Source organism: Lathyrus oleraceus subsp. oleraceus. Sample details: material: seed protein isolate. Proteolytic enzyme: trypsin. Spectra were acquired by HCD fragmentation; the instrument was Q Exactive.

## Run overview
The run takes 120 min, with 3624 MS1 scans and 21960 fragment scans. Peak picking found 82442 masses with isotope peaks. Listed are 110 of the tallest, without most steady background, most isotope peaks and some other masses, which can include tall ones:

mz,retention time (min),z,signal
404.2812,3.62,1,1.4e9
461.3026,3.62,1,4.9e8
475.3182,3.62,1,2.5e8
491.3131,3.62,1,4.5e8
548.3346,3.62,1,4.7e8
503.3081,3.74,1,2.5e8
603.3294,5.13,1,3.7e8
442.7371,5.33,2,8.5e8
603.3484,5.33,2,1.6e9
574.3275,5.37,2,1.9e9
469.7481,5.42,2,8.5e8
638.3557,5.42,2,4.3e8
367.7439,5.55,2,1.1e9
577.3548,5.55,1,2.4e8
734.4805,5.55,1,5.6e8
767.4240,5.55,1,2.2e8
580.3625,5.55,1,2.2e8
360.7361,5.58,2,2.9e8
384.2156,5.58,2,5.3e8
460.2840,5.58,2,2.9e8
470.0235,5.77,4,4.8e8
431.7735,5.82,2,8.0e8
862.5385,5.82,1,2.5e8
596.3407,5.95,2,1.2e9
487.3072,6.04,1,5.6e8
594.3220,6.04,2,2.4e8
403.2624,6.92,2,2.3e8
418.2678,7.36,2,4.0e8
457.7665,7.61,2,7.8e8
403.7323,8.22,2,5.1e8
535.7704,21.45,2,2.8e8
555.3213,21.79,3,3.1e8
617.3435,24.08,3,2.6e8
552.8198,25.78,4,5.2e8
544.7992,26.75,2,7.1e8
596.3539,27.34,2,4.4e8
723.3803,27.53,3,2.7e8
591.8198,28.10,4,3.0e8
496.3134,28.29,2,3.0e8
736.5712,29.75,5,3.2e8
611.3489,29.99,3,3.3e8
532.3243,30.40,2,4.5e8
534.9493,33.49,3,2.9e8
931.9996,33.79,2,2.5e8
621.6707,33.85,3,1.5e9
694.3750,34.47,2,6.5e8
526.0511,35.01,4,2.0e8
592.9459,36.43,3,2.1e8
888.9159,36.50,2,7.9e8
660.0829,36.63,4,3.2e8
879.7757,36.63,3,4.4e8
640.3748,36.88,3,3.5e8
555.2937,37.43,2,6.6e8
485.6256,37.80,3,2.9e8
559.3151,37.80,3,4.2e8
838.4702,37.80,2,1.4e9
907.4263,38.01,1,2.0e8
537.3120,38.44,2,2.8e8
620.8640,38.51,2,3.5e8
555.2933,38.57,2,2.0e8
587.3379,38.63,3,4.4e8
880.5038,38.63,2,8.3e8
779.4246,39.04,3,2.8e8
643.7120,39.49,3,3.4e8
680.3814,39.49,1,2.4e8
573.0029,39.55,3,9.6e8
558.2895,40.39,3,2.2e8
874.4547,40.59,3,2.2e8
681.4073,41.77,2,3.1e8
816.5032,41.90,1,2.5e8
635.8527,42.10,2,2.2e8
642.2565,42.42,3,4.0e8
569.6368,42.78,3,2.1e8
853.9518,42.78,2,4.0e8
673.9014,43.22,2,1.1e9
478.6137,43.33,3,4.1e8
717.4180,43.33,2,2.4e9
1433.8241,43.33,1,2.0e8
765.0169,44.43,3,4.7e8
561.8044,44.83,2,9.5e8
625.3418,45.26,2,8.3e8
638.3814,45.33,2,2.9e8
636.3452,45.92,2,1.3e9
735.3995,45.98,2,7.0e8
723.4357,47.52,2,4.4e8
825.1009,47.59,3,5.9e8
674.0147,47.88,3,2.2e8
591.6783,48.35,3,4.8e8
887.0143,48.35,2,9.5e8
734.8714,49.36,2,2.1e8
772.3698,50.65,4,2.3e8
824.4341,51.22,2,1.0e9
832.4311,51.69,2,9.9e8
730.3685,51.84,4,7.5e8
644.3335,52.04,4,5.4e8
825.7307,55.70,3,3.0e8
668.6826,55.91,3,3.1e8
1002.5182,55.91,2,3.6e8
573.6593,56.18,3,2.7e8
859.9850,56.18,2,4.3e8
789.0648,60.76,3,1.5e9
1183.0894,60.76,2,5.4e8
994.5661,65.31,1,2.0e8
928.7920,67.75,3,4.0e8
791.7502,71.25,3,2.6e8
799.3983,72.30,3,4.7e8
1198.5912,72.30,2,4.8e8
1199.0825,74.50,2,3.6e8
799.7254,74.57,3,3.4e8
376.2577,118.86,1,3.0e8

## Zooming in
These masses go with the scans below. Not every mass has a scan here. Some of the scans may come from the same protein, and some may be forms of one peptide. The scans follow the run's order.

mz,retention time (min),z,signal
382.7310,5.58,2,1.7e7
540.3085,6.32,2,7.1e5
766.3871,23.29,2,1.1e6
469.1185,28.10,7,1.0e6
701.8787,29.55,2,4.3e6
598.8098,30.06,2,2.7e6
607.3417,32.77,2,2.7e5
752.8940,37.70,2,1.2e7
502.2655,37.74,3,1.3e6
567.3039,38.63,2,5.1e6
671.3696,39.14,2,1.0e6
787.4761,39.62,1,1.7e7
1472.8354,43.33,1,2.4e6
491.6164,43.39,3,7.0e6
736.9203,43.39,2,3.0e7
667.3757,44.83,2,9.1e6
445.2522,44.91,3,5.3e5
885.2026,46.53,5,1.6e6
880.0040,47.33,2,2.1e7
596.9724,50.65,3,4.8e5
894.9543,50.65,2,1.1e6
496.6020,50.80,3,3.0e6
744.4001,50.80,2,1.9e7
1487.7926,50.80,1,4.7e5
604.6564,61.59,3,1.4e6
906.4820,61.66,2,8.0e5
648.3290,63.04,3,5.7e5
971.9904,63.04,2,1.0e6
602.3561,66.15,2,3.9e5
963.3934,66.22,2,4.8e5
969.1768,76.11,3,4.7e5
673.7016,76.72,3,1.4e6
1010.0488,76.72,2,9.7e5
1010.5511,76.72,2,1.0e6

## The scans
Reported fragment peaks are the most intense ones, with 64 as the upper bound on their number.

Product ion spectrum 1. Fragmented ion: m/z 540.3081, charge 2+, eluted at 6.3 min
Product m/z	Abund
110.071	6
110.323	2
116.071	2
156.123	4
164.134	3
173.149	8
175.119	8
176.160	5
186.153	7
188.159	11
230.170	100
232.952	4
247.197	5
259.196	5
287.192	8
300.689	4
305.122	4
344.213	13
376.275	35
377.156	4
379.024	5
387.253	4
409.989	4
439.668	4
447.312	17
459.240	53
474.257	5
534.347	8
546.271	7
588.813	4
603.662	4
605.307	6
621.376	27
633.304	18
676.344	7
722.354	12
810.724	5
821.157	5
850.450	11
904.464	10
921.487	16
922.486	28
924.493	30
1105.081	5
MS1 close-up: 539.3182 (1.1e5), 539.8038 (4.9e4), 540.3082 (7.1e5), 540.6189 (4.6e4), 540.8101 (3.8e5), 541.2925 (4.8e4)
Putative peptide: [TMT6plex]-GGDSSAK[TMT6plex] (confident)
Protein: Nuclear transcription factor Y subunit B-8 (KIW84_031715, A0A9D5B176)
Assignments: intact tag at 230.170; a1 at 259.196; b1 at 287.192; b2 at 344.213; y1 at 376.275; y2 at 447.312; b3 at 459.240; y3 at 534.347; b4 at 546.271; a5 at 605.307; y4 at 621.376; b5 at 633.304

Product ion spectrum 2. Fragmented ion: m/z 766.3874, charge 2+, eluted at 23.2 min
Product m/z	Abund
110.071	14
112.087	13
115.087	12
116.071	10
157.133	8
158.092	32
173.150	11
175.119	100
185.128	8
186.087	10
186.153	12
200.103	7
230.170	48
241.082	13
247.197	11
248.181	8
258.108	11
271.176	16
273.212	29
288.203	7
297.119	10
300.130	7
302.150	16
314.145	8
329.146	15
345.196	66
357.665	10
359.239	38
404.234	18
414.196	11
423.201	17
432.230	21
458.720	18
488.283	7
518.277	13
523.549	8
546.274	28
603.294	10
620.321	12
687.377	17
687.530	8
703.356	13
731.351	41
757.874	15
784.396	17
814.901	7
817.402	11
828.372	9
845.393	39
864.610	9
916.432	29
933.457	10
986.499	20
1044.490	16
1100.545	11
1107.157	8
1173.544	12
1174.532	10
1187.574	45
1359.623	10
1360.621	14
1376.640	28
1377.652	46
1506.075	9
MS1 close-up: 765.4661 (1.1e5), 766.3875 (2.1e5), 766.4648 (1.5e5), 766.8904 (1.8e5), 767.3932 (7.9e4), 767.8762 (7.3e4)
Putative peptide: [TMT6plex]-DSNGQNAQEALR (confident)
Protein: 60S ribosomal protein L10 (KIW84_021974, A0A9D5B626)
Assignments: immonium R-NH3 at 112.087; AL-CO internal at 157.133; y1-NH3 at 158.092; y1 at 175.119; AL internal at 185.128; GQ internal at 186.087; AQ internal at 200.103; intact tag at 230.170; QE internal at 258.108; y2-NH3 at 271.176; y2 at 288.203; NGQ internal at 300.130; QNA internal at 314.145; AQE internal at 329.146; b1 at 345.196; y3 at 359.239; a2 at 404.234; b2 at 432.230; y4 at 488.283; a3 at 518.277; b3 at 546.274; b4 at 603.294; y6 at 687.377; a5 at 703.356; b5 at 731.351; precursor-NH3 2+ at 757.874; y7-NH3 at 784.396; a6 at 817.402; b6-NH3 at 828.372; b6 at 845.393; b7 at 916.432; y9 at 986.499; b8 at 1044.490; y10 at 1100.545; b9 at 1173.544; y11 at 1187.574

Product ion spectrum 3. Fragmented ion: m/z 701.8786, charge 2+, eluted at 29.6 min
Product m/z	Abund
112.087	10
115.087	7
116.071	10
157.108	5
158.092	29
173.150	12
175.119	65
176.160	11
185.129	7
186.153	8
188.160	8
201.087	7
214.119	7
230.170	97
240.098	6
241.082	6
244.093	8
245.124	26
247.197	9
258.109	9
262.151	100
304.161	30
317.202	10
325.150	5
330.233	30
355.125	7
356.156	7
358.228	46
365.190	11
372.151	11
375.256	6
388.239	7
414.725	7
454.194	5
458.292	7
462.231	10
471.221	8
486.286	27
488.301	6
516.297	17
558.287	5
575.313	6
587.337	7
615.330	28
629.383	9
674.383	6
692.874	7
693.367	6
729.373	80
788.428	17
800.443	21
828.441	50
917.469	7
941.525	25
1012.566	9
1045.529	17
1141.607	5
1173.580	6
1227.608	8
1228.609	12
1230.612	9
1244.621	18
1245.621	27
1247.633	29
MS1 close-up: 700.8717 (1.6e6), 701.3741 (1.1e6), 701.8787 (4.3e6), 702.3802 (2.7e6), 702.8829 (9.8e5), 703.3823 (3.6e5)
Putative peptide: [TMT6plex]-QQENVLAESR (confident)
Protein: Tubulin-specific chaperone A (KIW84_065988, A0A9D4WH15)
Assignments: immonium R-NH3 at 112.087; y1-H2O at 157.108; y1-NH3 at 158.092; y1 at 175.119; LA internal at 185.129; AE internal at 201.087; NV internal at 214.119; intact tag at 230.170; QE-H2O internal at 240.098; EN internal at 244.093; y2-NH3 at 245.124; QE internal at 258.109; y2 at 262.151; a1 at 330.233; b1 at 358.228; QEN internal at 372.151; a2 at 458.292; y4 at 462.231; QENV internal at 471.221; b2 at 486.286; y5-NH3 at 558.287; y5 at 575.313; a3 at 587.337; b3 at 615.330; y6 at 674.383; precursor-H2O 2+ at 692.874; precursor-NH3 2+ at 693.367; b4 at 729.373; y7 at 788.428; a5 at 800.443; b5 at 828.441; y8 at 917.469; b6 at 941.525; b7 at 1012.566; y9 at 1045.529; b8 at 1141.607

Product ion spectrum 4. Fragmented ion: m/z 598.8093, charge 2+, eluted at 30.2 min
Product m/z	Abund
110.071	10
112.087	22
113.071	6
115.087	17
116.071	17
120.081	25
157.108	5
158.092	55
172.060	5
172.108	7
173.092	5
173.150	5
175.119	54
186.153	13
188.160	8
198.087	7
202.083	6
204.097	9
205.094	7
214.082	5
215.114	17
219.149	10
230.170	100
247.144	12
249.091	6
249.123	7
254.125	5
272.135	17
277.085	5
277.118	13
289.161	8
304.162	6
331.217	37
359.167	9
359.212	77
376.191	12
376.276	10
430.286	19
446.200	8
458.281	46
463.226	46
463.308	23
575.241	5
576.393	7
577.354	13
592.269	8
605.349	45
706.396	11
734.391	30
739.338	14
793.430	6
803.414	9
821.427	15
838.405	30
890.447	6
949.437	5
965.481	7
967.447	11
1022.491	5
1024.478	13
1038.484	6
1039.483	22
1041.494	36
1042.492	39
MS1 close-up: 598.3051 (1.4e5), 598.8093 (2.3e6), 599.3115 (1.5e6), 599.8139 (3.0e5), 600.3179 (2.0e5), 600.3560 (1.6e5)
Putative peptide: [TMT6plex]-EVFESSGGR (confident)
Protein: D-3-phosphoglycerate dehydrogenase (KIW84_065891, A0A9D4WGM7)
Assignments: immonium R-NH3 at 112.087; immonium F at 120.081; y1-H2O at 157.108; y1-NH3 at 158.092; y1 at 175.119; SGG internal at 202.083; y2-NH3 at 215.114; VF-CO internal at 219.149; intact tag at 230.170; VF internal at 247.144; FE-CO internal at 249.123; y3-NH3 at 272.135; FE internal at 277.118; y3 at 289.161; a1 at 331.217; y4-NH3 at 359.167; b1 at 359.212; y4 at 376.191; a2 at 430.286; y5-NH3 at 446.200; b2 at 458.281; y5 at 463.226; y6-NH3 at 575.241; a3 at 577.354; y6 at 592.269; b3 at 605.349; a4 at 706.396; b4 at 734.391; y7 at 739.338; a5 at 793.430; b5-H2O at 803.414; b5 at 821.427; y8 at 838.405; b6-H2O at 890.447; b7 at 965.481; b8 at 1022.491

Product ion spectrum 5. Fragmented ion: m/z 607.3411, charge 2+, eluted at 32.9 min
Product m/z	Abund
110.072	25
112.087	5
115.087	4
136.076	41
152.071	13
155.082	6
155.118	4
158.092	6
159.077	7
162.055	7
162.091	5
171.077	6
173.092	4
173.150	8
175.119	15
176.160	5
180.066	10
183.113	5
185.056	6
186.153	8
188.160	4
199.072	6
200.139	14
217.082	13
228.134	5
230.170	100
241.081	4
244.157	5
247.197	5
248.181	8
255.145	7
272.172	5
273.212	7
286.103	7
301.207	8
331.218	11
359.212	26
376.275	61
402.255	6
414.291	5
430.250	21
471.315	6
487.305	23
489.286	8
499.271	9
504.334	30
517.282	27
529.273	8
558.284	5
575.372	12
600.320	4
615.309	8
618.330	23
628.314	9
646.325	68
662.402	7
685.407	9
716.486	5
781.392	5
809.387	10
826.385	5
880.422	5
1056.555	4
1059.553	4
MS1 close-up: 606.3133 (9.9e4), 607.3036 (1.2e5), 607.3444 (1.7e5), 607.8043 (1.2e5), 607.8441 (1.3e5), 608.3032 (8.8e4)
Putative peptide: [TMT6plex]-AIGVDEQPR (likely)
Protein: D-3-phosphoglycerate dehydrogenase (KIW84_065891, A0A9D4WGM7), if the peptide is right
Assignments: immonium R-NH3 at 112.087; y1-NH3 at 158.092; y1 at 175.119; intact tag at 230.170; y2-NH3 at 255.145; y2 at 272.172; a1 at 273.212; b1 at 301.207; b2 at 414.291; b3 at 471.315; y4 at 529.273; b5 at 685.407

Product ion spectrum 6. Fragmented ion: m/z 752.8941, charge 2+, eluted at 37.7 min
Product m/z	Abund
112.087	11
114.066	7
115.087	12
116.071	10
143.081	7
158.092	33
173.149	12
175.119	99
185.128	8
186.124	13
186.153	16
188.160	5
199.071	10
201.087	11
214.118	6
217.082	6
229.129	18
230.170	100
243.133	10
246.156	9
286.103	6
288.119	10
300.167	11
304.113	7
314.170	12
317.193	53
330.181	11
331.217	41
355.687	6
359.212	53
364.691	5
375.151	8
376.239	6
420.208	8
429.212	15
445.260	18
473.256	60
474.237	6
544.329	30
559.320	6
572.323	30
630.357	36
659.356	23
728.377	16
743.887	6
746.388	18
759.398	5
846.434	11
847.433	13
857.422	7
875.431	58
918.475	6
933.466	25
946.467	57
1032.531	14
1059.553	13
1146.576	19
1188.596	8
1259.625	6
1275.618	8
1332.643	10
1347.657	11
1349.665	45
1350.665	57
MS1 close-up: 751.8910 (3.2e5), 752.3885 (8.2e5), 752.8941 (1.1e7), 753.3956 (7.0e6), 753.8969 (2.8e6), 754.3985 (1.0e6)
Putative peptide: [TMT6plex]-ENVSSEALEAAR (confident)
Protein: 60S ribosomal protein L10 (KIW84_021974, A0A9D5B626)
Assignments: immonium R-NH3 at 112.087; AA-CO internal at 115.087; AA internal at 143.081; y1-NH3 at 158.092; y1 at 175.119; AL internal at 185.128; NV-CO internal at 186.124; SE-H2O internal at 199.071; EA internal at 201.087; NV internal at 214.118; SE internal at 217.082; y2-NH3 at 229.129; intact tag at 230.170; LE internal at 243.133; y2 at 246.156; SSE-H2O internal at 286.103; SEA internal at 288.119; y3-NH3 at 300.167; SSE internal at 304.113; EAL internal at 314.170; y3 at 317.193; a1 at 331.217; b1 at 359.212; SSEA internal at 375.151; y4-NH3 at 429.212; a2 at 445.260; b2 at 473.256; a3 at 544.329; y5 at 559.320; b3 at 572.323; y6 at 630.357; b4 at 659.356; b5-H2O at 728.377; precursor-H2O 2+ at 743.887; b5 at 746.388; y7 at 759.398; y8 at 846.434; a6 at 847.433; b6-H2O at 857.422; b6 at 875.431; a7 at 918.475; y9 at 933.466; b7 at 946.467; y10 at 1032.531; b8 at 1059.553; y11 at 1146.576; b9 at 1188.596; b10 at 1259.625

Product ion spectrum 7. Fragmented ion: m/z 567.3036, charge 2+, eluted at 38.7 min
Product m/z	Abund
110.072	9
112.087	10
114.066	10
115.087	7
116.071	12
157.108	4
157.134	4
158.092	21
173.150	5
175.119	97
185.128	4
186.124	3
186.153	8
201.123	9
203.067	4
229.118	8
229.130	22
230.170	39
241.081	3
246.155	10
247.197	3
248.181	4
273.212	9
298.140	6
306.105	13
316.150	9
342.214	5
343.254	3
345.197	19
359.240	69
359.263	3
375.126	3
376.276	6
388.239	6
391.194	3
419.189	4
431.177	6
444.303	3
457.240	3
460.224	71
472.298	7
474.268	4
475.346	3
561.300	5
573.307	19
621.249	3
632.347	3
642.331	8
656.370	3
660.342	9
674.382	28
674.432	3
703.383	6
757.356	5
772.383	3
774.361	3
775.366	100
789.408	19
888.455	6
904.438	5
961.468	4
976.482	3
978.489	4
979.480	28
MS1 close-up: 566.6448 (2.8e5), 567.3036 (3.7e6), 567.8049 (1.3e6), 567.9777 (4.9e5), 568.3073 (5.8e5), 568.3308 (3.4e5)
Putative peptide: [TMT6plex]-DDISDIAR (confident)
Protein: SMP domain-containing protein (KIW84_061670, A0A9D4W6B4)
Assignments: immonium R-NH3 at 112.087; y1-H2O at 157.108; IA-CO internal at 157.134; y1-NH3 at 158.092; y1 at 175.119; IA internal at 185.128; IS internal at 201.123; SD internal at 203.067; DI internal at 229.118; y2-NH3 at 229.130; intact tag at 230.170; y2 at 246.155; DIS-H2O internal at 298.140; DIS internal at 316.150; y3-NH3 at 342.214; b1 at 345.197; y3 at 359.240; DISD internal at 431.177; y4-NH3 at 457.240; b2 at 460.224; y4 at 474.268; y5 at 561.300; b3 at 573.307; a4 at 632.347; b4-H2O at 642.331; y6-H2O at 656.370; b4 at 660.342; y6 at 674.382; b5-H2O at 757.356; y7-NH3 at 772.383; b5 at 775.366; y7 at 789.408; b6 at 888.455

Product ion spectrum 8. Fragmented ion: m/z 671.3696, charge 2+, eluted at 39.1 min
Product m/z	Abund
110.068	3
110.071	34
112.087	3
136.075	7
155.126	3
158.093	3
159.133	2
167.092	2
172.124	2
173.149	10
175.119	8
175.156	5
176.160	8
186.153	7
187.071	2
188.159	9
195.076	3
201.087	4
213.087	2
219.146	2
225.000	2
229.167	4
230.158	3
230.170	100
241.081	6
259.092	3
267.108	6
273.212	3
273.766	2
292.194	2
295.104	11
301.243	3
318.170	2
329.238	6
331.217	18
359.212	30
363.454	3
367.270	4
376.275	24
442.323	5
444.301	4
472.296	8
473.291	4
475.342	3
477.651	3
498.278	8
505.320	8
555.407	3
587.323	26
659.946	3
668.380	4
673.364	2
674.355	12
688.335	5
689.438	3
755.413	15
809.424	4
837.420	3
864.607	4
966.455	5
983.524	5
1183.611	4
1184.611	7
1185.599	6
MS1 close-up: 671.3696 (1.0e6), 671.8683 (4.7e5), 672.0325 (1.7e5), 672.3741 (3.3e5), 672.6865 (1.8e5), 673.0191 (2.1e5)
Putative peptide: [TMT6plex]-ELDSYEK[TMT6plex] (confident)
Protein: Tubulin-specific chaperone A (KIW84_065988, A0A9D4WH15)
Assignments: immonium Y at 136.075; intact tag at 230.170; a1 at 331.217; b1 at 359.212; y1 at 376.275; a2 at 444.301; b2 at 472.296; y2 at 505.320; b3 at 587.323; y3 at 668.380; b4 at 674.355; y4 at 755.413; a5 at 809.424; b5 at 837.420; b6 at 966.455; y6 at 983.524

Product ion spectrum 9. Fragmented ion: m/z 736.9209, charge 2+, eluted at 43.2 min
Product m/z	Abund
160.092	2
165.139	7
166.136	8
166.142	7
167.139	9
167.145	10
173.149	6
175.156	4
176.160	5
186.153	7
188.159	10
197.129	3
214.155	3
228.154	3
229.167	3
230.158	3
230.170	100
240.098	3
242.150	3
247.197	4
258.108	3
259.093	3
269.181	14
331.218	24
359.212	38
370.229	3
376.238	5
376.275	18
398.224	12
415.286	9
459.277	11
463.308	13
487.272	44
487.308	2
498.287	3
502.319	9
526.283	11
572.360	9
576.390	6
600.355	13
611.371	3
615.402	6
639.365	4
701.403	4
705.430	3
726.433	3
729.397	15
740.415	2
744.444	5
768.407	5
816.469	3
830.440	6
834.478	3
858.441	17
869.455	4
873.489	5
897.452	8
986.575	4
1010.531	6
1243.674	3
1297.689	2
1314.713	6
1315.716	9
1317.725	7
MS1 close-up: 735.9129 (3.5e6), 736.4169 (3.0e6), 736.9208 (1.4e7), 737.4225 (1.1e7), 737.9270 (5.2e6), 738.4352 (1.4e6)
Putative peptide: [TMT6plex]-YVFEEISK[TMT6plex] (likely)
Protein: F-box/LRR-repeat protein (KIW84_076515, A0A9D4VZL3), if the peptide is right
Assignments: intact tag at 230.170; y1 at 376.275; y2 at 463.308; y3 at 576.390; a3 at 611.371; b3 at 639.365; y4 at 705.430; a4 at 740.415; b4 at 768.407; y5-H2O at 816.469; y5 at 834.478; a5 at 869.455; b5 at 897.452; b6 at 1010.531

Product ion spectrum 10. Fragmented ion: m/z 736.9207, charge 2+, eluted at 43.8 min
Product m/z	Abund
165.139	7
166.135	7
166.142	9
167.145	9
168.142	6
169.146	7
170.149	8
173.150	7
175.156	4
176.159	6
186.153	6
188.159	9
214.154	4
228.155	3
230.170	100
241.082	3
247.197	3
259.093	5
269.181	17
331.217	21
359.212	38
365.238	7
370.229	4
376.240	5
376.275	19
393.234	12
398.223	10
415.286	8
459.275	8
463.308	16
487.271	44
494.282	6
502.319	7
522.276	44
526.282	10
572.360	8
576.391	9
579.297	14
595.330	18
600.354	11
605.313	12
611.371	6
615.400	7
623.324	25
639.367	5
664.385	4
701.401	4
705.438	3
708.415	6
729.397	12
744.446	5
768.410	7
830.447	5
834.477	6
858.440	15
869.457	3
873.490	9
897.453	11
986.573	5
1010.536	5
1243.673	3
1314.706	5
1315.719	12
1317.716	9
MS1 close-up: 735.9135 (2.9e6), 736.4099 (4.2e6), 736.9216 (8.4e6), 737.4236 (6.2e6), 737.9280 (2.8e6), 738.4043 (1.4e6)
Putative peptide: [TMT6plex]-YVFEEISK[TMT6plex] (probable)
Protein: F-box/LRR-repeat protein (KIW84_076515, A0A9D4VZL3)
Assignments: intact tag at 230.170; a1 at 365.238; y1 at 376.275; b1 at 393.234; y2 at 463.308; y3 at 576.391; a3 at 611.371; b3 at 639.367; y4 at 705.438; b4 at 768.410; y5 at 834.477; a5 at 869.457; b5 at 897.453; b6 at 1010.536

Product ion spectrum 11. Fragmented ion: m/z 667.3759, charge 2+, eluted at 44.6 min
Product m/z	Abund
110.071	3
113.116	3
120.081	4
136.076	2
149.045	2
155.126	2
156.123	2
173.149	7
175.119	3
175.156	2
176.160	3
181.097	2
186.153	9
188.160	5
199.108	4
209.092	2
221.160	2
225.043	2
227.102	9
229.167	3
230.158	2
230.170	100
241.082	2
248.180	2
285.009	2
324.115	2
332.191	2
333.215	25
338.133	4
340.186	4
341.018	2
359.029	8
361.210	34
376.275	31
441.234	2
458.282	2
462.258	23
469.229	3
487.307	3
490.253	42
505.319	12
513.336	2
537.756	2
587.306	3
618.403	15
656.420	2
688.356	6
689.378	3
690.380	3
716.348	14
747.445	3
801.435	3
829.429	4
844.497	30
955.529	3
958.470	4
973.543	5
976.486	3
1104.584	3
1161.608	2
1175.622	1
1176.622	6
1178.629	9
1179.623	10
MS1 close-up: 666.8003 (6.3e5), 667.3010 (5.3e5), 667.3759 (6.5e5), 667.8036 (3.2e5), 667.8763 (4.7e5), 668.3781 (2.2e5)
Putative peptide: [TMT6plex]-MEPELEK[TMT6plex] (confident)
Protein: Formate dehydrogenase, mitochondrial (KIW84_011478, A0A9D5BF11)
Assignments: EP-CO internal at 199.108; EP-H2O internal at 209.092; EP internal at 227.102; intact tag at 230.170; a1 at 333.215; PEL internal at 340.186; b1 at 361.210; y1 at 376.275; a2 at 462.258; EPEL internal at 469.229; y2-H2O at 487.307; b2 at 490.253; y2 at 505.319; b3 at 587.306; y3 at 618.403; a4 at 688.356; b4 at 716.348; y4 at 747.445; a5 at 801.435; b5 at 829.429; y5 at 844.497; y6-H2O at 955.529; b6 at 958.470; y6 at 973.543

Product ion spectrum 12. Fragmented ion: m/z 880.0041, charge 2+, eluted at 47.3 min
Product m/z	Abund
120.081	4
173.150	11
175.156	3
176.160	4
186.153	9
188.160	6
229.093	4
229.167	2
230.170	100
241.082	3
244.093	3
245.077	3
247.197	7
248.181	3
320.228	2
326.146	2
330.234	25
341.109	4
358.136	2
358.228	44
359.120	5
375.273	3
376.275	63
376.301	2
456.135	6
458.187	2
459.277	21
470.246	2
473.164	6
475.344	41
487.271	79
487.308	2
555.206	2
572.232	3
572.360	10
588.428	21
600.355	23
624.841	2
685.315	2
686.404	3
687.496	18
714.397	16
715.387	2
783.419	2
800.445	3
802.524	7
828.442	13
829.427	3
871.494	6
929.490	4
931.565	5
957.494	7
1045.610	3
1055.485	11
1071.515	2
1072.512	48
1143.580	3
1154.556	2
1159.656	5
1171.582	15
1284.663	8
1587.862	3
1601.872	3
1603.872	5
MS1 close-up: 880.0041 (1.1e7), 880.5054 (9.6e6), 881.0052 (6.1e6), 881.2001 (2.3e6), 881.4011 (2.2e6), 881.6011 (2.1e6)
Putative peptide: [TMT6plex]-EAAVNDENVVLK[TMT6plex] (unlikely); alternatively [TMT6plex]-EAAVNDEVNLVK[TMT6plex] (unlikely)
Assignments (first sequence): intact tag at 230.170; NDE-H2O internal at 341.109; NDE internal at 359.120; y1 at 376.275; VNDE internal at 458.187; NDEN internal at 473.164; a4 at 572.360; y3 at 588.428; b4 at 600.355; a5 at 686.404; y4 at 687.496; b5 at 714.397; b6 at 829.427; precursor-NH3 2+ at 871.494; y7 at 1045.610; b8-NH3 at 1055.485; b8 at 1072.512; a9 at 1143.580; b9-NH3 at 1154.556; y8 at 1159.656; b9 at 1171.582

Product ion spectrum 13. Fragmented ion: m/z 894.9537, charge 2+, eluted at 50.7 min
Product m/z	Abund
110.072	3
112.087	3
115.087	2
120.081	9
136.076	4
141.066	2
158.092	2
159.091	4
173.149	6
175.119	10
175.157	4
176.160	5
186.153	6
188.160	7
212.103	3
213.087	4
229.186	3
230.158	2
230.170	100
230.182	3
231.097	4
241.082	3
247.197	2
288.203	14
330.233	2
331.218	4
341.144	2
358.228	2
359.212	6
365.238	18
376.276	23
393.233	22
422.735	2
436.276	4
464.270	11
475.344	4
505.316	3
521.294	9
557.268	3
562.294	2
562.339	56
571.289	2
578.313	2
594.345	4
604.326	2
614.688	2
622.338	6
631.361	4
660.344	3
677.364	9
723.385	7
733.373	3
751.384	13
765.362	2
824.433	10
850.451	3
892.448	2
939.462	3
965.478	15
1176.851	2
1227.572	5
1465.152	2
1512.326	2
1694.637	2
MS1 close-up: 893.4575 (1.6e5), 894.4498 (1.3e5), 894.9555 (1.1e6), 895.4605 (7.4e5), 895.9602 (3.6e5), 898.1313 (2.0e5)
Putative peptide: [TMT6plex]-YAGTEVDFN[Deamidated]GEK[TMT6plex] (confident)
Protein: 20 kDa chaperonin, chloroplastic (KIW84_013778, A0A9D5GY82)
Assignments: immonium F at 120.081; immonium Y at 136.076; TE-H2O internal at 213.087; intact tag at 230.170; TE internal at 231.097; a1 at 365.238; y1 at 376.276; b1 at 393.233; a2 at 436.276; b2 at 464.270; y2 at 505.316; b3 at 521.294; y3 at 562.339; a4 at 594.345; b4-H2O at 604.326; b4 at 622.338; y4-NH3 at 660.344; y4 at 677.364; a5 at 723.385; b5-H2O at 733.373; b5 at 751.384; y5 at 824.433; b6 at 850.451; y6 at 939.462; b7 at 965.478; b9 at 1227.572

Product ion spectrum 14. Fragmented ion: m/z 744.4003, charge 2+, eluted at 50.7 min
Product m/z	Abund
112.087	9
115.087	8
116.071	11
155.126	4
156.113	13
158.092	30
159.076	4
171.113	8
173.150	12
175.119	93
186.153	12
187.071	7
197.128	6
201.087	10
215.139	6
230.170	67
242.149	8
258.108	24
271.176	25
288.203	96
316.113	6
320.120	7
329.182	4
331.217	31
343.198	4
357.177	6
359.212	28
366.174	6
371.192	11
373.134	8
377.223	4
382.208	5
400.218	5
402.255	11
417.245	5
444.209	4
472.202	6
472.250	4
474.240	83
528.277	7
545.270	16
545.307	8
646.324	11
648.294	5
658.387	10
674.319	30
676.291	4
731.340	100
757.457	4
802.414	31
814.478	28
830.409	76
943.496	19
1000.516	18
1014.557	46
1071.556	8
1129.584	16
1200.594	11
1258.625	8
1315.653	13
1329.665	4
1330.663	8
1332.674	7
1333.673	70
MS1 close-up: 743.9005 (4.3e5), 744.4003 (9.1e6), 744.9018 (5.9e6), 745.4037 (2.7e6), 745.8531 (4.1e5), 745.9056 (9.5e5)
Putative peptide: [TMT6plex]-EDAEGVIGAELR (confident)
Protein: SMP domain-containing protein (KIW84_061670, A0A9D4W6B4)
Assignments: immonium R-NH3 at 112.087; y1-NH3 at 158.092; DA-CO internal at 159.076; IG internal at 171.113; y1 at 175.119; DA internal at 187.071; AE internal at 201.087; intact tag at 230.170; IGA internal at 242.149; AEG internal at 258.108; y2-NH3 at 271.176; y2 at 288.203; DAE internal at 316.113; a1 at 331.217; AEGV internal at 357.177; b1 at 359.212; IGAE internal at 371.192; DAEG internal at 373.134; y3-NH3 at 400.218; y3 at 417.245; b2 at 474.240; y5-NH3 at 528.277; y5 at 545.307; a4 at 646.324; y6 at 658.387; b4 at 674.319; b5 at 731.340; y7 at 757.457; a6 at 802.414; y8 at 814.478; b6 at 830.409; b7 at 943.496; b8 at 1000.516; y10 at 1014.557; b9 at 1071.556; y11 at 1129.584; b10 at 1200.594

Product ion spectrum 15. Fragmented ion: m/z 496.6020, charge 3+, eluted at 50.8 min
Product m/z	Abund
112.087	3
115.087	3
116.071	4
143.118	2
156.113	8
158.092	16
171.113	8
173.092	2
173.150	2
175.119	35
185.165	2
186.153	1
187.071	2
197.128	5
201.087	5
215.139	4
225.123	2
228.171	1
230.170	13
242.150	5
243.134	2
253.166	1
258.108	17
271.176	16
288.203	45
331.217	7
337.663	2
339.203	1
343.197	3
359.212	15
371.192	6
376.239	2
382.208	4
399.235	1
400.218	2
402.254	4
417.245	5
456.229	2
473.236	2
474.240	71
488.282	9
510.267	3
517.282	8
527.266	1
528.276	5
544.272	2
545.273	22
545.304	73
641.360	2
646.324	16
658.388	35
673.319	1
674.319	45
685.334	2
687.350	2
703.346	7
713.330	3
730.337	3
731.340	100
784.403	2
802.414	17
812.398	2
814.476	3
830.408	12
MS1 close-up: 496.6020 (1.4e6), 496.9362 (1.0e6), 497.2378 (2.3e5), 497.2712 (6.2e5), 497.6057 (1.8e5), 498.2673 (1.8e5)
Same neutral mass as scan 14, at another charge and at about the same time. Recurring here: that scan's b5, b6, y1, y2, y3, y5, y6 and y8.
Putative peptide: [TMT6plex]-EDAEGVIGAELR (confident)
Protein: SMP domain-containing protein (KIW84_061670, A0A9D4W6B4)
Assignments: immonium R-NH3 at 112.087; IG-CO internal at 143.118; y1-NH3 at 158.092; IG internal at 171.113; AE-CO internal at 173.092; y1 at 175.119; DA internal at 187.071; AE internal at 201.087; EL-CO internal at 215.139; EL-H2O internal at 225.123; intact tag at 230.170; IGA internal at 242.150; EL internal at 243.134; AEG internal at 258.108; y2-NH3 at 271.176; y2 at 288.203; a1 at 331.217; b1 at 359.212; IGAE internal at 371.192; y3-H2O at 399.235; y3-NH3 at 400.218; y3 at 417.245; b2-H2O at 456.229; b2 at 474.240; y4 at 488.282; a3 at 517.282; b3-H2O at 527.266; y5-NH3 at 528.276; b3 at 545.273; y5 at 545.304; y6-NH3 at 641.360; a4 at 646.324; y6 at 658.388; b4 at 674.319; a5 at 703.346; b5-H2O at 713.330; b5 at 731.340; a6 at 802.414; b6-H2O at 812.398; y8 at 814.476; b6 at 830.408

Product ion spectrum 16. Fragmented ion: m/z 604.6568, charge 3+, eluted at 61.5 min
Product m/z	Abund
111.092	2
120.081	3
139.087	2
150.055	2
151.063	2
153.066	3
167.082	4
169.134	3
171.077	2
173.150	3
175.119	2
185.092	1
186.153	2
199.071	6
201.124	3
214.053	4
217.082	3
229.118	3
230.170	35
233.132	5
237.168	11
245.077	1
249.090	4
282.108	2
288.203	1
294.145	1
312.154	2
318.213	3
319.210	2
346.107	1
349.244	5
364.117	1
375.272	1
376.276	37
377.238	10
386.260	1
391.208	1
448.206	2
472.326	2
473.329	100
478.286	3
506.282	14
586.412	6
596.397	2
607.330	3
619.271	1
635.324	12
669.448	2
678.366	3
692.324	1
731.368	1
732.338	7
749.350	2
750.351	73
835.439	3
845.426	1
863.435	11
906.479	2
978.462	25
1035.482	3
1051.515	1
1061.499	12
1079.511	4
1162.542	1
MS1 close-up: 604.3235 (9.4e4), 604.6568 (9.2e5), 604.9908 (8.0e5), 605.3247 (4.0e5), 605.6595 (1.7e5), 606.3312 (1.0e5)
Putative peptide: [TMT6plex]-FEEDLDTM[Oxidation]LPK[TMT6plex] (confident)
Protein: Formate dehydrogenase, mitochondrial (KIW84_011478, A0A9D5BF11)
Assignments: immonium F at 120.081; DT-H2O internal at 199.071; DL-CO internal at 201.124; DT internal at 217.082; DL internal at 229.118; intact tag at 230.170; y2 2+ at 237.168; ED internal at 245.077; TM[Oxidation] internal at 249.090; DTM[Oxidation]-H2O internal at 346.107; a1 at 349.244; DTM[Oxidation] internal at 364.117; y1 at 376.276; b1 at 377.238; y2 at 473.329; a2 at 478.286; b2 at 506.282; y3 at 586.412; a3 at 607.330; b3 at 635.324; y4-CH4SO at 669.448; b4-H2O at 732.338; b4 at 750.351; a5 at 835.439; b5-H2O at 845.426; b5 at 863.435; precursor 2+ at 906.479; b6 at 978.462; a7 at 1051.515; b7-H2O at 1061.499; b7 at 1079.511; b8-CH4SO at 1162.542

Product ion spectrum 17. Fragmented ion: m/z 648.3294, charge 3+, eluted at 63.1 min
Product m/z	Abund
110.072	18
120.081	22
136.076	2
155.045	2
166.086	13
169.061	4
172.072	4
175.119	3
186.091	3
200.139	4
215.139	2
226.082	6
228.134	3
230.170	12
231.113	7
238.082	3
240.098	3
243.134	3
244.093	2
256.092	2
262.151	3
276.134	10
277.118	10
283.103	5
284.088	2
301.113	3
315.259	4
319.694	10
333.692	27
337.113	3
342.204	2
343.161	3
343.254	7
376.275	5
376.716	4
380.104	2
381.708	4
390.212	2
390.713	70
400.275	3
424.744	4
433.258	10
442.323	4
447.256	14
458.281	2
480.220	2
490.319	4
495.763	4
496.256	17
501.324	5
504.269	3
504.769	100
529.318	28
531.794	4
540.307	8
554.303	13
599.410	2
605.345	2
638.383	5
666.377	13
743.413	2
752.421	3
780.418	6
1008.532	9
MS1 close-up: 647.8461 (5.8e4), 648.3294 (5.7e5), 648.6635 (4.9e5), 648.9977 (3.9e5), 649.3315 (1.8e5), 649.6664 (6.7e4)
Putative peptide: [TMT6plex]-LGEHNIDVLEGNEQF (confident)
Protein: Trypsin (P00761, Sus scrofa), a common contaminant
Assignments: immonium H at 110.072; immonium F at 120.081; y1 at 166.086; GN internal at 172.072; NI-CO internal at 200.139; LE-CO internal at 215.139; NE-H2O internal at 226.082; NI internal at 228.134; intact tag at 230.170; LE internal at 243.134; NE internal at 244.093; y2-H2O at 276.134; y2-NH3 at 277.118; EGN-H2O internal at 283.103; EGN internal at 301.113; a1 at 315.259; b4 2+ at 333.692; VLE internal at 342.204; NID internal at 343.161; b1 at 343.254; b5-H2O 2+ at 381.708; b5 2+ at 390.713; b2 at 400.275; b6 2+ at 447.256; HNID internal at 480.220; b7-H2O 2+ at 495.763; b7-NH3 2+ at 496.256; a3 at 501.324; b7 2+ at 504.769; b3 at 529.318; b8 2+ at 554.303; a4 at 638.383; b4 at 666.377; a5 at 752.421; b5 at 780.418; b7 at 1008.532

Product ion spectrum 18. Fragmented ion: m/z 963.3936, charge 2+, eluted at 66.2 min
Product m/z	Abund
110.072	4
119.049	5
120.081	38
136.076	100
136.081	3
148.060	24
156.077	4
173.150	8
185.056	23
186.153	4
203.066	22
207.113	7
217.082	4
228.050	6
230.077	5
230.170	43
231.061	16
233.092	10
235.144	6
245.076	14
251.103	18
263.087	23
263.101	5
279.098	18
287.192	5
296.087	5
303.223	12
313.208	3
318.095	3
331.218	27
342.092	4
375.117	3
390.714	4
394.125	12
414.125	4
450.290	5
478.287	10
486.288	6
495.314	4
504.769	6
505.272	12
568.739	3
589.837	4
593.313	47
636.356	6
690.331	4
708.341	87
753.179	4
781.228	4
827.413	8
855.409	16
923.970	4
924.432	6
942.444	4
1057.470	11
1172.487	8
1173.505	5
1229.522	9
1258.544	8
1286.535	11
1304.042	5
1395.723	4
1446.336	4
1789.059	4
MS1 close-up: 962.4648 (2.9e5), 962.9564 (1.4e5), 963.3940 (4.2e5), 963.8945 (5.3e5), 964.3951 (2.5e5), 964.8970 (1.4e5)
Putative peptide: [TMT6plex]-TFDDFSDDGGVYDDE (confident)
Protein: Ethylene-responsive transcription factor 13 (KIW84_013405, A0A9D5BKB0)
Assignments: immonium F at 120.081; immonium Y at 136.076; y1 at 148.060; SD-H2O internal at 185.056; SD internal at 203.066; DGG internal at 230.077; intact tag at 230.170; DD internal at 231.061; y2-H2O at 245.076; YD-CO internal at 251.103; y2 at 263.087; FD internal at 263.101; YD internal at 279.098; a1 at 303.223; SDD internal at 318.095; b1 at 331.218; SDDG internal at 375.117; YDD internal at 394.125; a2 at 450.290; b2 at 478.287; b3 at 593.313; b4-H2O at 690.331; b4 at 708.341; a5 at 827.413; b5 at 855.409; b6-H2O at 924.432; b6 at 942.444; b7 at 1057.470; b8 at 1172.487; b9 at 1229.522; a10 at 1258.544; b10 at 1286.535

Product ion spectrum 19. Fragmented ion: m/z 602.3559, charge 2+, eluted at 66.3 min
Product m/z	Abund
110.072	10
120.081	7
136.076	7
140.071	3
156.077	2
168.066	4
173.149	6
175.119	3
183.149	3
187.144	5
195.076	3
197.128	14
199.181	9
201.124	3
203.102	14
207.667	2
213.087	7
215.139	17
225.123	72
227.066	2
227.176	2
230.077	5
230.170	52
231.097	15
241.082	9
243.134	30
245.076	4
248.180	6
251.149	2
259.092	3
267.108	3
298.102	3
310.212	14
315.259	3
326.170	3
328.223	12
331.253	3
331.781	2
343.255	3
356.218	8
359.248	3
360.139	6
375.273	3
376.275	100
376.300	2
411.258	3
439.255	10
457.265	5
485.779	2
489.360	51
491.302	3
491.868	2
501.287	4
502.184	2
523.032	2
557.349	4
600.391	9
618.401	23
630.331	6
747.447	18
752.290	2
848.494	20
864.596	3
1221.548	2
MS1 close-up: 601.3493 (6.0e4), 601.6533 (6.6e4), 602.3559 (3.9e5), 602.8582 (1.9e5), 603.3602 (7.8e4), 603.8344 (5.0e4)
Putative peptide: [Acetyl]-SLITEEIK[TMT6plex] (confident)
Protein: Uncharacterized protein (KIW84_030667, A0A9D4XT07)
Assignments: LI-CO internal at 199.181; TE-CO internal at 203.102; TE-H2O internal at 213.087; a2 at 215.139; b2-H2O at 225.123; LI internal at 227.176; intact tag at 230.170; TE internal at 231.097; EE-H2O internal at 241.082; b2 at 243.134; EE internal at 259.092; a3 at 328.223; b3 at 356.218; y1-NH3 at 359.248; TEE internal at 360.139; y1 at 376.275; b4-H2O at 439.255; b4 at 457.265; y2 at 489.360; y3-H2O at 600.391; y3 at 618.401; y4 at 747.447; y5 at 848.494

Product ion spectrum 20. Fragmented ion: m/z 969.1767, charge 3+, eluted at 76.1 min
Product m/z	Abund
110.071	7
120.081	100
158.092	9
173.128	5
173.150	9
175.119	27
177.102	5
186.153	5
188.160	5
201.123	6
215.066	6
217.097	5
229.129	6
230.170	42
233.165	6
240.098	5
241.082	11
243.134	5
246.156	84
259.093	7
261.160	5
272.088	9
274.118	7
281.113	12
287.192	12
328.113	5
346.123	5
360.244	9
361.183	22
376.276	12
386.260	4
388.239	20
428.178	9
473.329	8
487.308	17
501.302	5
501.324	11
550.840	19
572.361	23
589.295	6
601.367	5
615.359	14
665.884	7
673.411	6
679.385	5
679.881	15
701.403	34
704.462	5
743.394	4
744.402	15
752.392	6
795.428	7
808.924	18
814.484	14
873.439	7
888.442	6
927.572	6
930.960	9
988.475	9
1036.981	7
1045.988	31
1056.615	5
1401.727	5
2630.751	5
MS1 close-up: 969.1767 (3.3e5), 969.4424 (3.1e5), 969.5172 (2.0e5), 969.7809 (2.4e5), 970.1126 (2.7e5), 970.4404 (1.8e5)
Putative peptide: [TMT6plex]-GTLAELLEETDEK[TMT6plex]EGIEIDDAR as its M+1 isotope (confident)
Protein: Tubulin-specific chaperone A (KIW84_065988, A0A9D4WH15)
Assignments: y1-NH3 at 158.092; y1 at 175.119; y2-NH3 at 229.129; intact tag at 230.170; y2 at 246.156; b1 at 287.192; ETD-H2O internal at 328.113; ETD internal at 346.123; a2 at 360.244; y3 at 361.183; b2 at 388.239; a3 at 473.329; b3 at 501.324; b4 at 572.361; y5 at 589.295; a5 at 673.411; b5 at 701.403; y11-H2O 2+ at 743.394; y11 2+ at 752.392; b6 at 814.484; y8 at 888.442; b7 at 927.572; b8 at 1056.615; b11 at 1401.727

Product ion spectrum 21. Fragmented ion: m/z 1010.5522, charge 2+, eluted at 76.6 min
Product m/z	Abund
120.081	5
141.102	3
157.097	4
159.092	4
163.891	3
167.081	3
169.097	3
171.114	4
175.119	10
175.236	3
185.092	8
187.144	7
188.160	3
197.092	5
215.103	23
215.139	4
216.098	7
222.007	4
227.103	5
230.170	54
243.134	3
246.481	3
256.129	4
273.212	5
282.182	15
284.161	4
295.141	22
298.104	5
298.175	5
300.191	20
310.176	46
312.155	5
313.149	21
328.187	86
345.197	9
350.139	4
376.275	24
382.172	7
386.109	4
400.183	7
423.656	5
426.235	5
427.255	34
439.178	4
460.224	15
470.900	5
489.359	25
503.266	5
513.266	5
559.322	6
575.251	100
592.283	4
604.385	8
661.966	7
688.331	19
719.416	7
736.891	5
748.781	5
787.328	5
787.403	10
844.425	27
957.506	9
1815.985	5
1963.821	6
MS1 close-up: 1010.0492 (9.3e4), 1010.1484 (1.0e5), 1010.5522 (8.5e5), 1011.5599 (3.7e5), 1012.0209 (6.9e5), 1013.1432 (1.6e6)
Putative peptide: [TMT6plex]-DDDIVGILETDDIK[TMT6plex] as its M+1 isotope (confident)
Protein: 20 kDa chaperonin, chloroplastic (KIW84_013778, A0A9D5GY82)
Assignments: intact tag at 230.170; DIV internal at 328.187; b1 at 345.197; y1 at 376.275; b2 at 460.224; y2 at 489.359; b3 at 575.251; y3 at 604.385; b4 at 688.331; y4 at 719.416; b5 at 787.403; b6 at 844.425; b7 at 957.506

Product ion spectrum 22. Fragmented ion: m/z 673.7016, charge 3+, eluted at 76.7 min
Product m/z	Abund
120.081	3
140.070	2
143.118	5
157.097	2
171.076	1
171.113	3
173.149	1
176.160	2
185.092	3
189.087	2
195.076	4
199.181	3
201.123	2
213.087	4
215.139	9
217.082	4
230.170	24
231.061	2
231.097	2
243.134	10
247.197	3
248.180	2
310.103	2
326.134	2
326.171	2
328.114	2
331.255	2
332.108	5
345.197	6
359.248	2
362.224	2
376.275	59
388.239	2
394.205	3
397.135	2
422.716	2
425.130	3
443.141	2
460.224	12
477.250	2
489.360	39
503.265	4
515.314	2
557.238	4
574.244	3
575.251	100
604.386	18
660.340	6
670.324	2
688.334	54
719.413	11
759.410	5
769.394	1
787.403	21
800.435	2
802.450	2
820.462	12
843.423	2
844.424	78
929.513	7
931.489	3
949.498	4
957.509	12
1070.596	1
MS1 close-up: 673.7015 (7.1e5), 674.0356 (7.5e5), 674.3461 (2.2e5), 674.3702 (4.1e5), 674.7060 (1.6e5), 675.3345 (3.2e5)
Putative peptide: [TMT6plex]-DDDIVGILETDDIK[TMT6plex] (confident)
Protein: 20 kDa chaperonin, chloroplastic (KIW84_013778, A0A9D5GY82)
Assignments: GI-CO internal at 143.118; VG internal at 157.097; GI internal at 171.113; TD-CO internal at 189.087; ET-H2O internal at 213.087; LE-CO internal at 215.139; TD internal at 217.082; intact tag at 230.170; DD internal at 231.061; ET internal at 231.097; LE internal at 243.134; TDD internal at 332.108; b1 at 345.197; y1-NH3 at 359.248; y1 at 376.275; b2 at 460.224; y2 at 489.360; b3-H2O at 557.238; b3 at 575.251; y3 at 604.386; a4 at 660.340; b4-H2O at 670.324; b4 at 688.334; y4 at 719.413; a5 at 759.410; b5-H2O at 769.394; b5 at 787.403; y5-H2O at 802.450; y5 at 820.462; b6 at 844.424; a7 at 929.513; y6-H2O at 931.489; y6 at 949.498; b7 at 957.509; b8 at 1070.596

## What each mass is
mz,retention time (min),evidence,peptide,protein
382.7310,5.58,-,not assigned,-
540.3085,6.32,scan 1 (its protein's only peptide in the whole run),[TMT6plex]-GGDSSAK[TMT6plex],Nuclear transcription factor Y subunit B-8 (A0A9D5B176) (rests on one peptide)
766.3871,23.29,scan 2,[TMT6plex]-DSNGQNAQEALR,60S ribosomal protein L10 (A0A9D5B626)
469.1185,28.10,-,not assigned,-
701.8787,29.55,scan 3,[TMT6plex]-QQENVLAESR,Tubulin-specific chaperone A (A0A9D4WH15)
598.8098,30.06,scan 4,[TMT6plex]-EVFESSGGR,D-3-phosphoglycerate dehydrogenase (A0A9D4WGM7)
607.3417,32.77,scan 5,[TMT6plex]-AIGVDEQPR (uncertain),"D-3-phosphoglycerate dehydrogenase (A0A9D4WGM7), if the peptide is right"
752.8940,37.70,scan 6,[TMT6plex]-ENVSSEALEAAR,60S ribosomal protein L10 (A0A9D5B626)
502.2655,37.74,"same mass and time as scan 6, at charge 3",[TMT6plex]-ENVSSEALEAAR,60S ribosomal protein L10 (A0A9D5B626)
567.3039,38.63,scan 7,[TMT6plex]-DDISDIAR,SMP domain-containing protein (A0A9D4W6B4)
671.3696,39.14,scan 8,[TMT6plex]-ELDSYEK[TMT6plex],Tubulin-specific chaperone A (A0A9D4WH15)
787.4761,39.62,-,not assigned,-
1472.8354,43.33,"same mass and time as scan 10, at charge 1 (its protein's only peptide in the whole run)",[TMT6plex]-YVFEEISK[TMT6plex],F-box/LRR-repeat protein (A0A9D4VZL3) (rests on one peptide)
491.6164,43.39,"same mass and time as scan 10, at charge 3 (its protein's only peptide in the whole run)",[TMT6plex]-YVFEEISK[TMT6plex],F-box/LRR-repeat protein (A0A9D4VZL3) (rests on one peptide)
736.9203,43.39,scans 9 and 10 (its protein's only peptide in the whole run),[TMT6plex]-YVFEEISK[TMT6plex],F-box/LRR-repeat protein (A0A9D4VZL3) (rests on one peptide)
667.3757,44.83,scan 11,[TMT6plex]-MEPELEK[TMT6plex],"Formate dehydrogenase, mitochondrial (A0A9D5BF11)"
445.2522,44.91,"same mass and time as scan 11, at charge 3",[TMT6plex]-MEPELEK[TMT6plex],"Formate dehydrogenase, mitochondrial (A0A9D5BF11)"
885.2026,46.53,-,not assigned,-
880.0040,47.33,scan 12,[TMT6plex]-EAAVNDENVVLK[TMT6plex] (only a guess),-
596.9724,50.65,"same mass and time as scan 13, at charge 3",[TMT6plex]-YAGTEVDFN[Deamidated]GEK[TMT6plex],"20 kDa chaperonin, chloroplastic (A0A9D5GY82)"
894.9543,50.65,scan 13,[TMT6plex]-YAGTEVDFN[Deamidated]GEK[TMT6plex],"20 kDa chaperonin, chloroplastic (A0A9D5GY82)"
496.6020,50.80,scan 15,[TMT6plex]-EDAEGVIGAELR,SMP domain-containing protein (A0A9D4W6B4)
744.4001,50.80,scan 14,[TMT6plex]-EDAEGVIGAELR,SMP domain-containing protein (A0A9D4W6B4)
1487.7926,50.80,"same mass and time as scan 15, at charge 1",[TMT6plex]-EDAEGVIGAELR,SMP domain-containing protein (A0A9D4W6B4)
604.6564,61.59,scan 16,[TMT6plex]-FEEDLDTM[Oxidation]LPK[TMT6plex],"Formate dehydrogenase, mitochondrial (A0A9D5BF11)"
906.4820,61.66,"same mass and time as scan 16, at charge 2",[TMT6plex]-FEEDLDTM[Oxidation]LPK[TMT6plex],"Formate dehydrogenase, mitochondrial (A0A9D5BF11)"
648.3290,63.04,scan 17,[TMT6plex]-LGEHNIDVLEGNEQF,"Trypsin (P00761) of Sus scrofa, a contaminant"
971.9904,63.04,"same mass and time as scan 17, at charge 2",[TMT6plex]-LGEHNIDVLEGNEQF,"Trypsin (P00761) of Sus scrofa, a contaminant"
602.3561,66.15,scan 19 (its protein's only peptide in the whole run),[Acetyl]-SLITEEIK[TMT6plex],Uncharacterized protein (A0A9D4XT07) (rests on one peptide)
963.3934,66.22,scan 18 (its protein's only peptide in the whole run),[TMT6plex]-TFDDFSDDGGVYDDE,Ethylene-responsive transcription factor 13 (A0A9D5BKB0) (rests on one peptide)
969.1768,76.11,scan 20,[TMT6plex]-GTLAELLEETDEK[TMT6plex]EGIEIDDAR as its M+1 isotope,Tubulin-specific chaperone A (A0A9D4WH15)
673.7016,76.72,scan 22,[TMT6plex]-DDDIVGILETDDIK[TMT6plex],"20 kDa chaperonin, chloroplastic (A0A9D5GY82)"
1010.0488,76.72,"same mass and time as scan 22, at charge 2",[TMT6plex]-DDDIVGILETDDIK[TMT6plex],"20 kDa chaperonin, chloroplastic (A0A9D5GY82)"
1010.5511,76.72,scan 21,[TMT6plex]-DDDIVGILETDDIK[TMT6plex] as its M+1 isotope,"20 kDa chaperonin, chloroplastic (A0A9D5GY82)"

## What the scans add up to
- Scans 2 and 6: 2 peptides of 60S ribosomal protein L10 (KIW84_021974, A0A9D5B626). These scans cover residues 147-158 and 231-242 of its 311 residues.
- Scans 3, 8 and 20: 3 peptides of Tubulin-specific chaperone A (KIW84_065988, A0A9D4WH15). These scans cover residues 20-26, 50-59 and 78-99 of its 111 residues.
- Scans 7, 14 and 15: 2 peptides of SMP domain-containing protein (KIW84_061670, A0A9D4W6B4). These scans cover residues 81-88 and 224-235 of its 265 residues.
- Scans 11 and 16: 2 peptides of Formate dehydrogenase, mitochondrial (KIW84_011478, A0A9D5BF11). These scans cover residues 223-229 and 235-245 of its 376 residues.
- Scans 13, 21 and 22: 2 peptides of 20 kDa chaperonin, chloroplastic (KIW84_013778, A0A9D5GY82). These scans cover residues 129-140 and 146-159 of its 254 residues.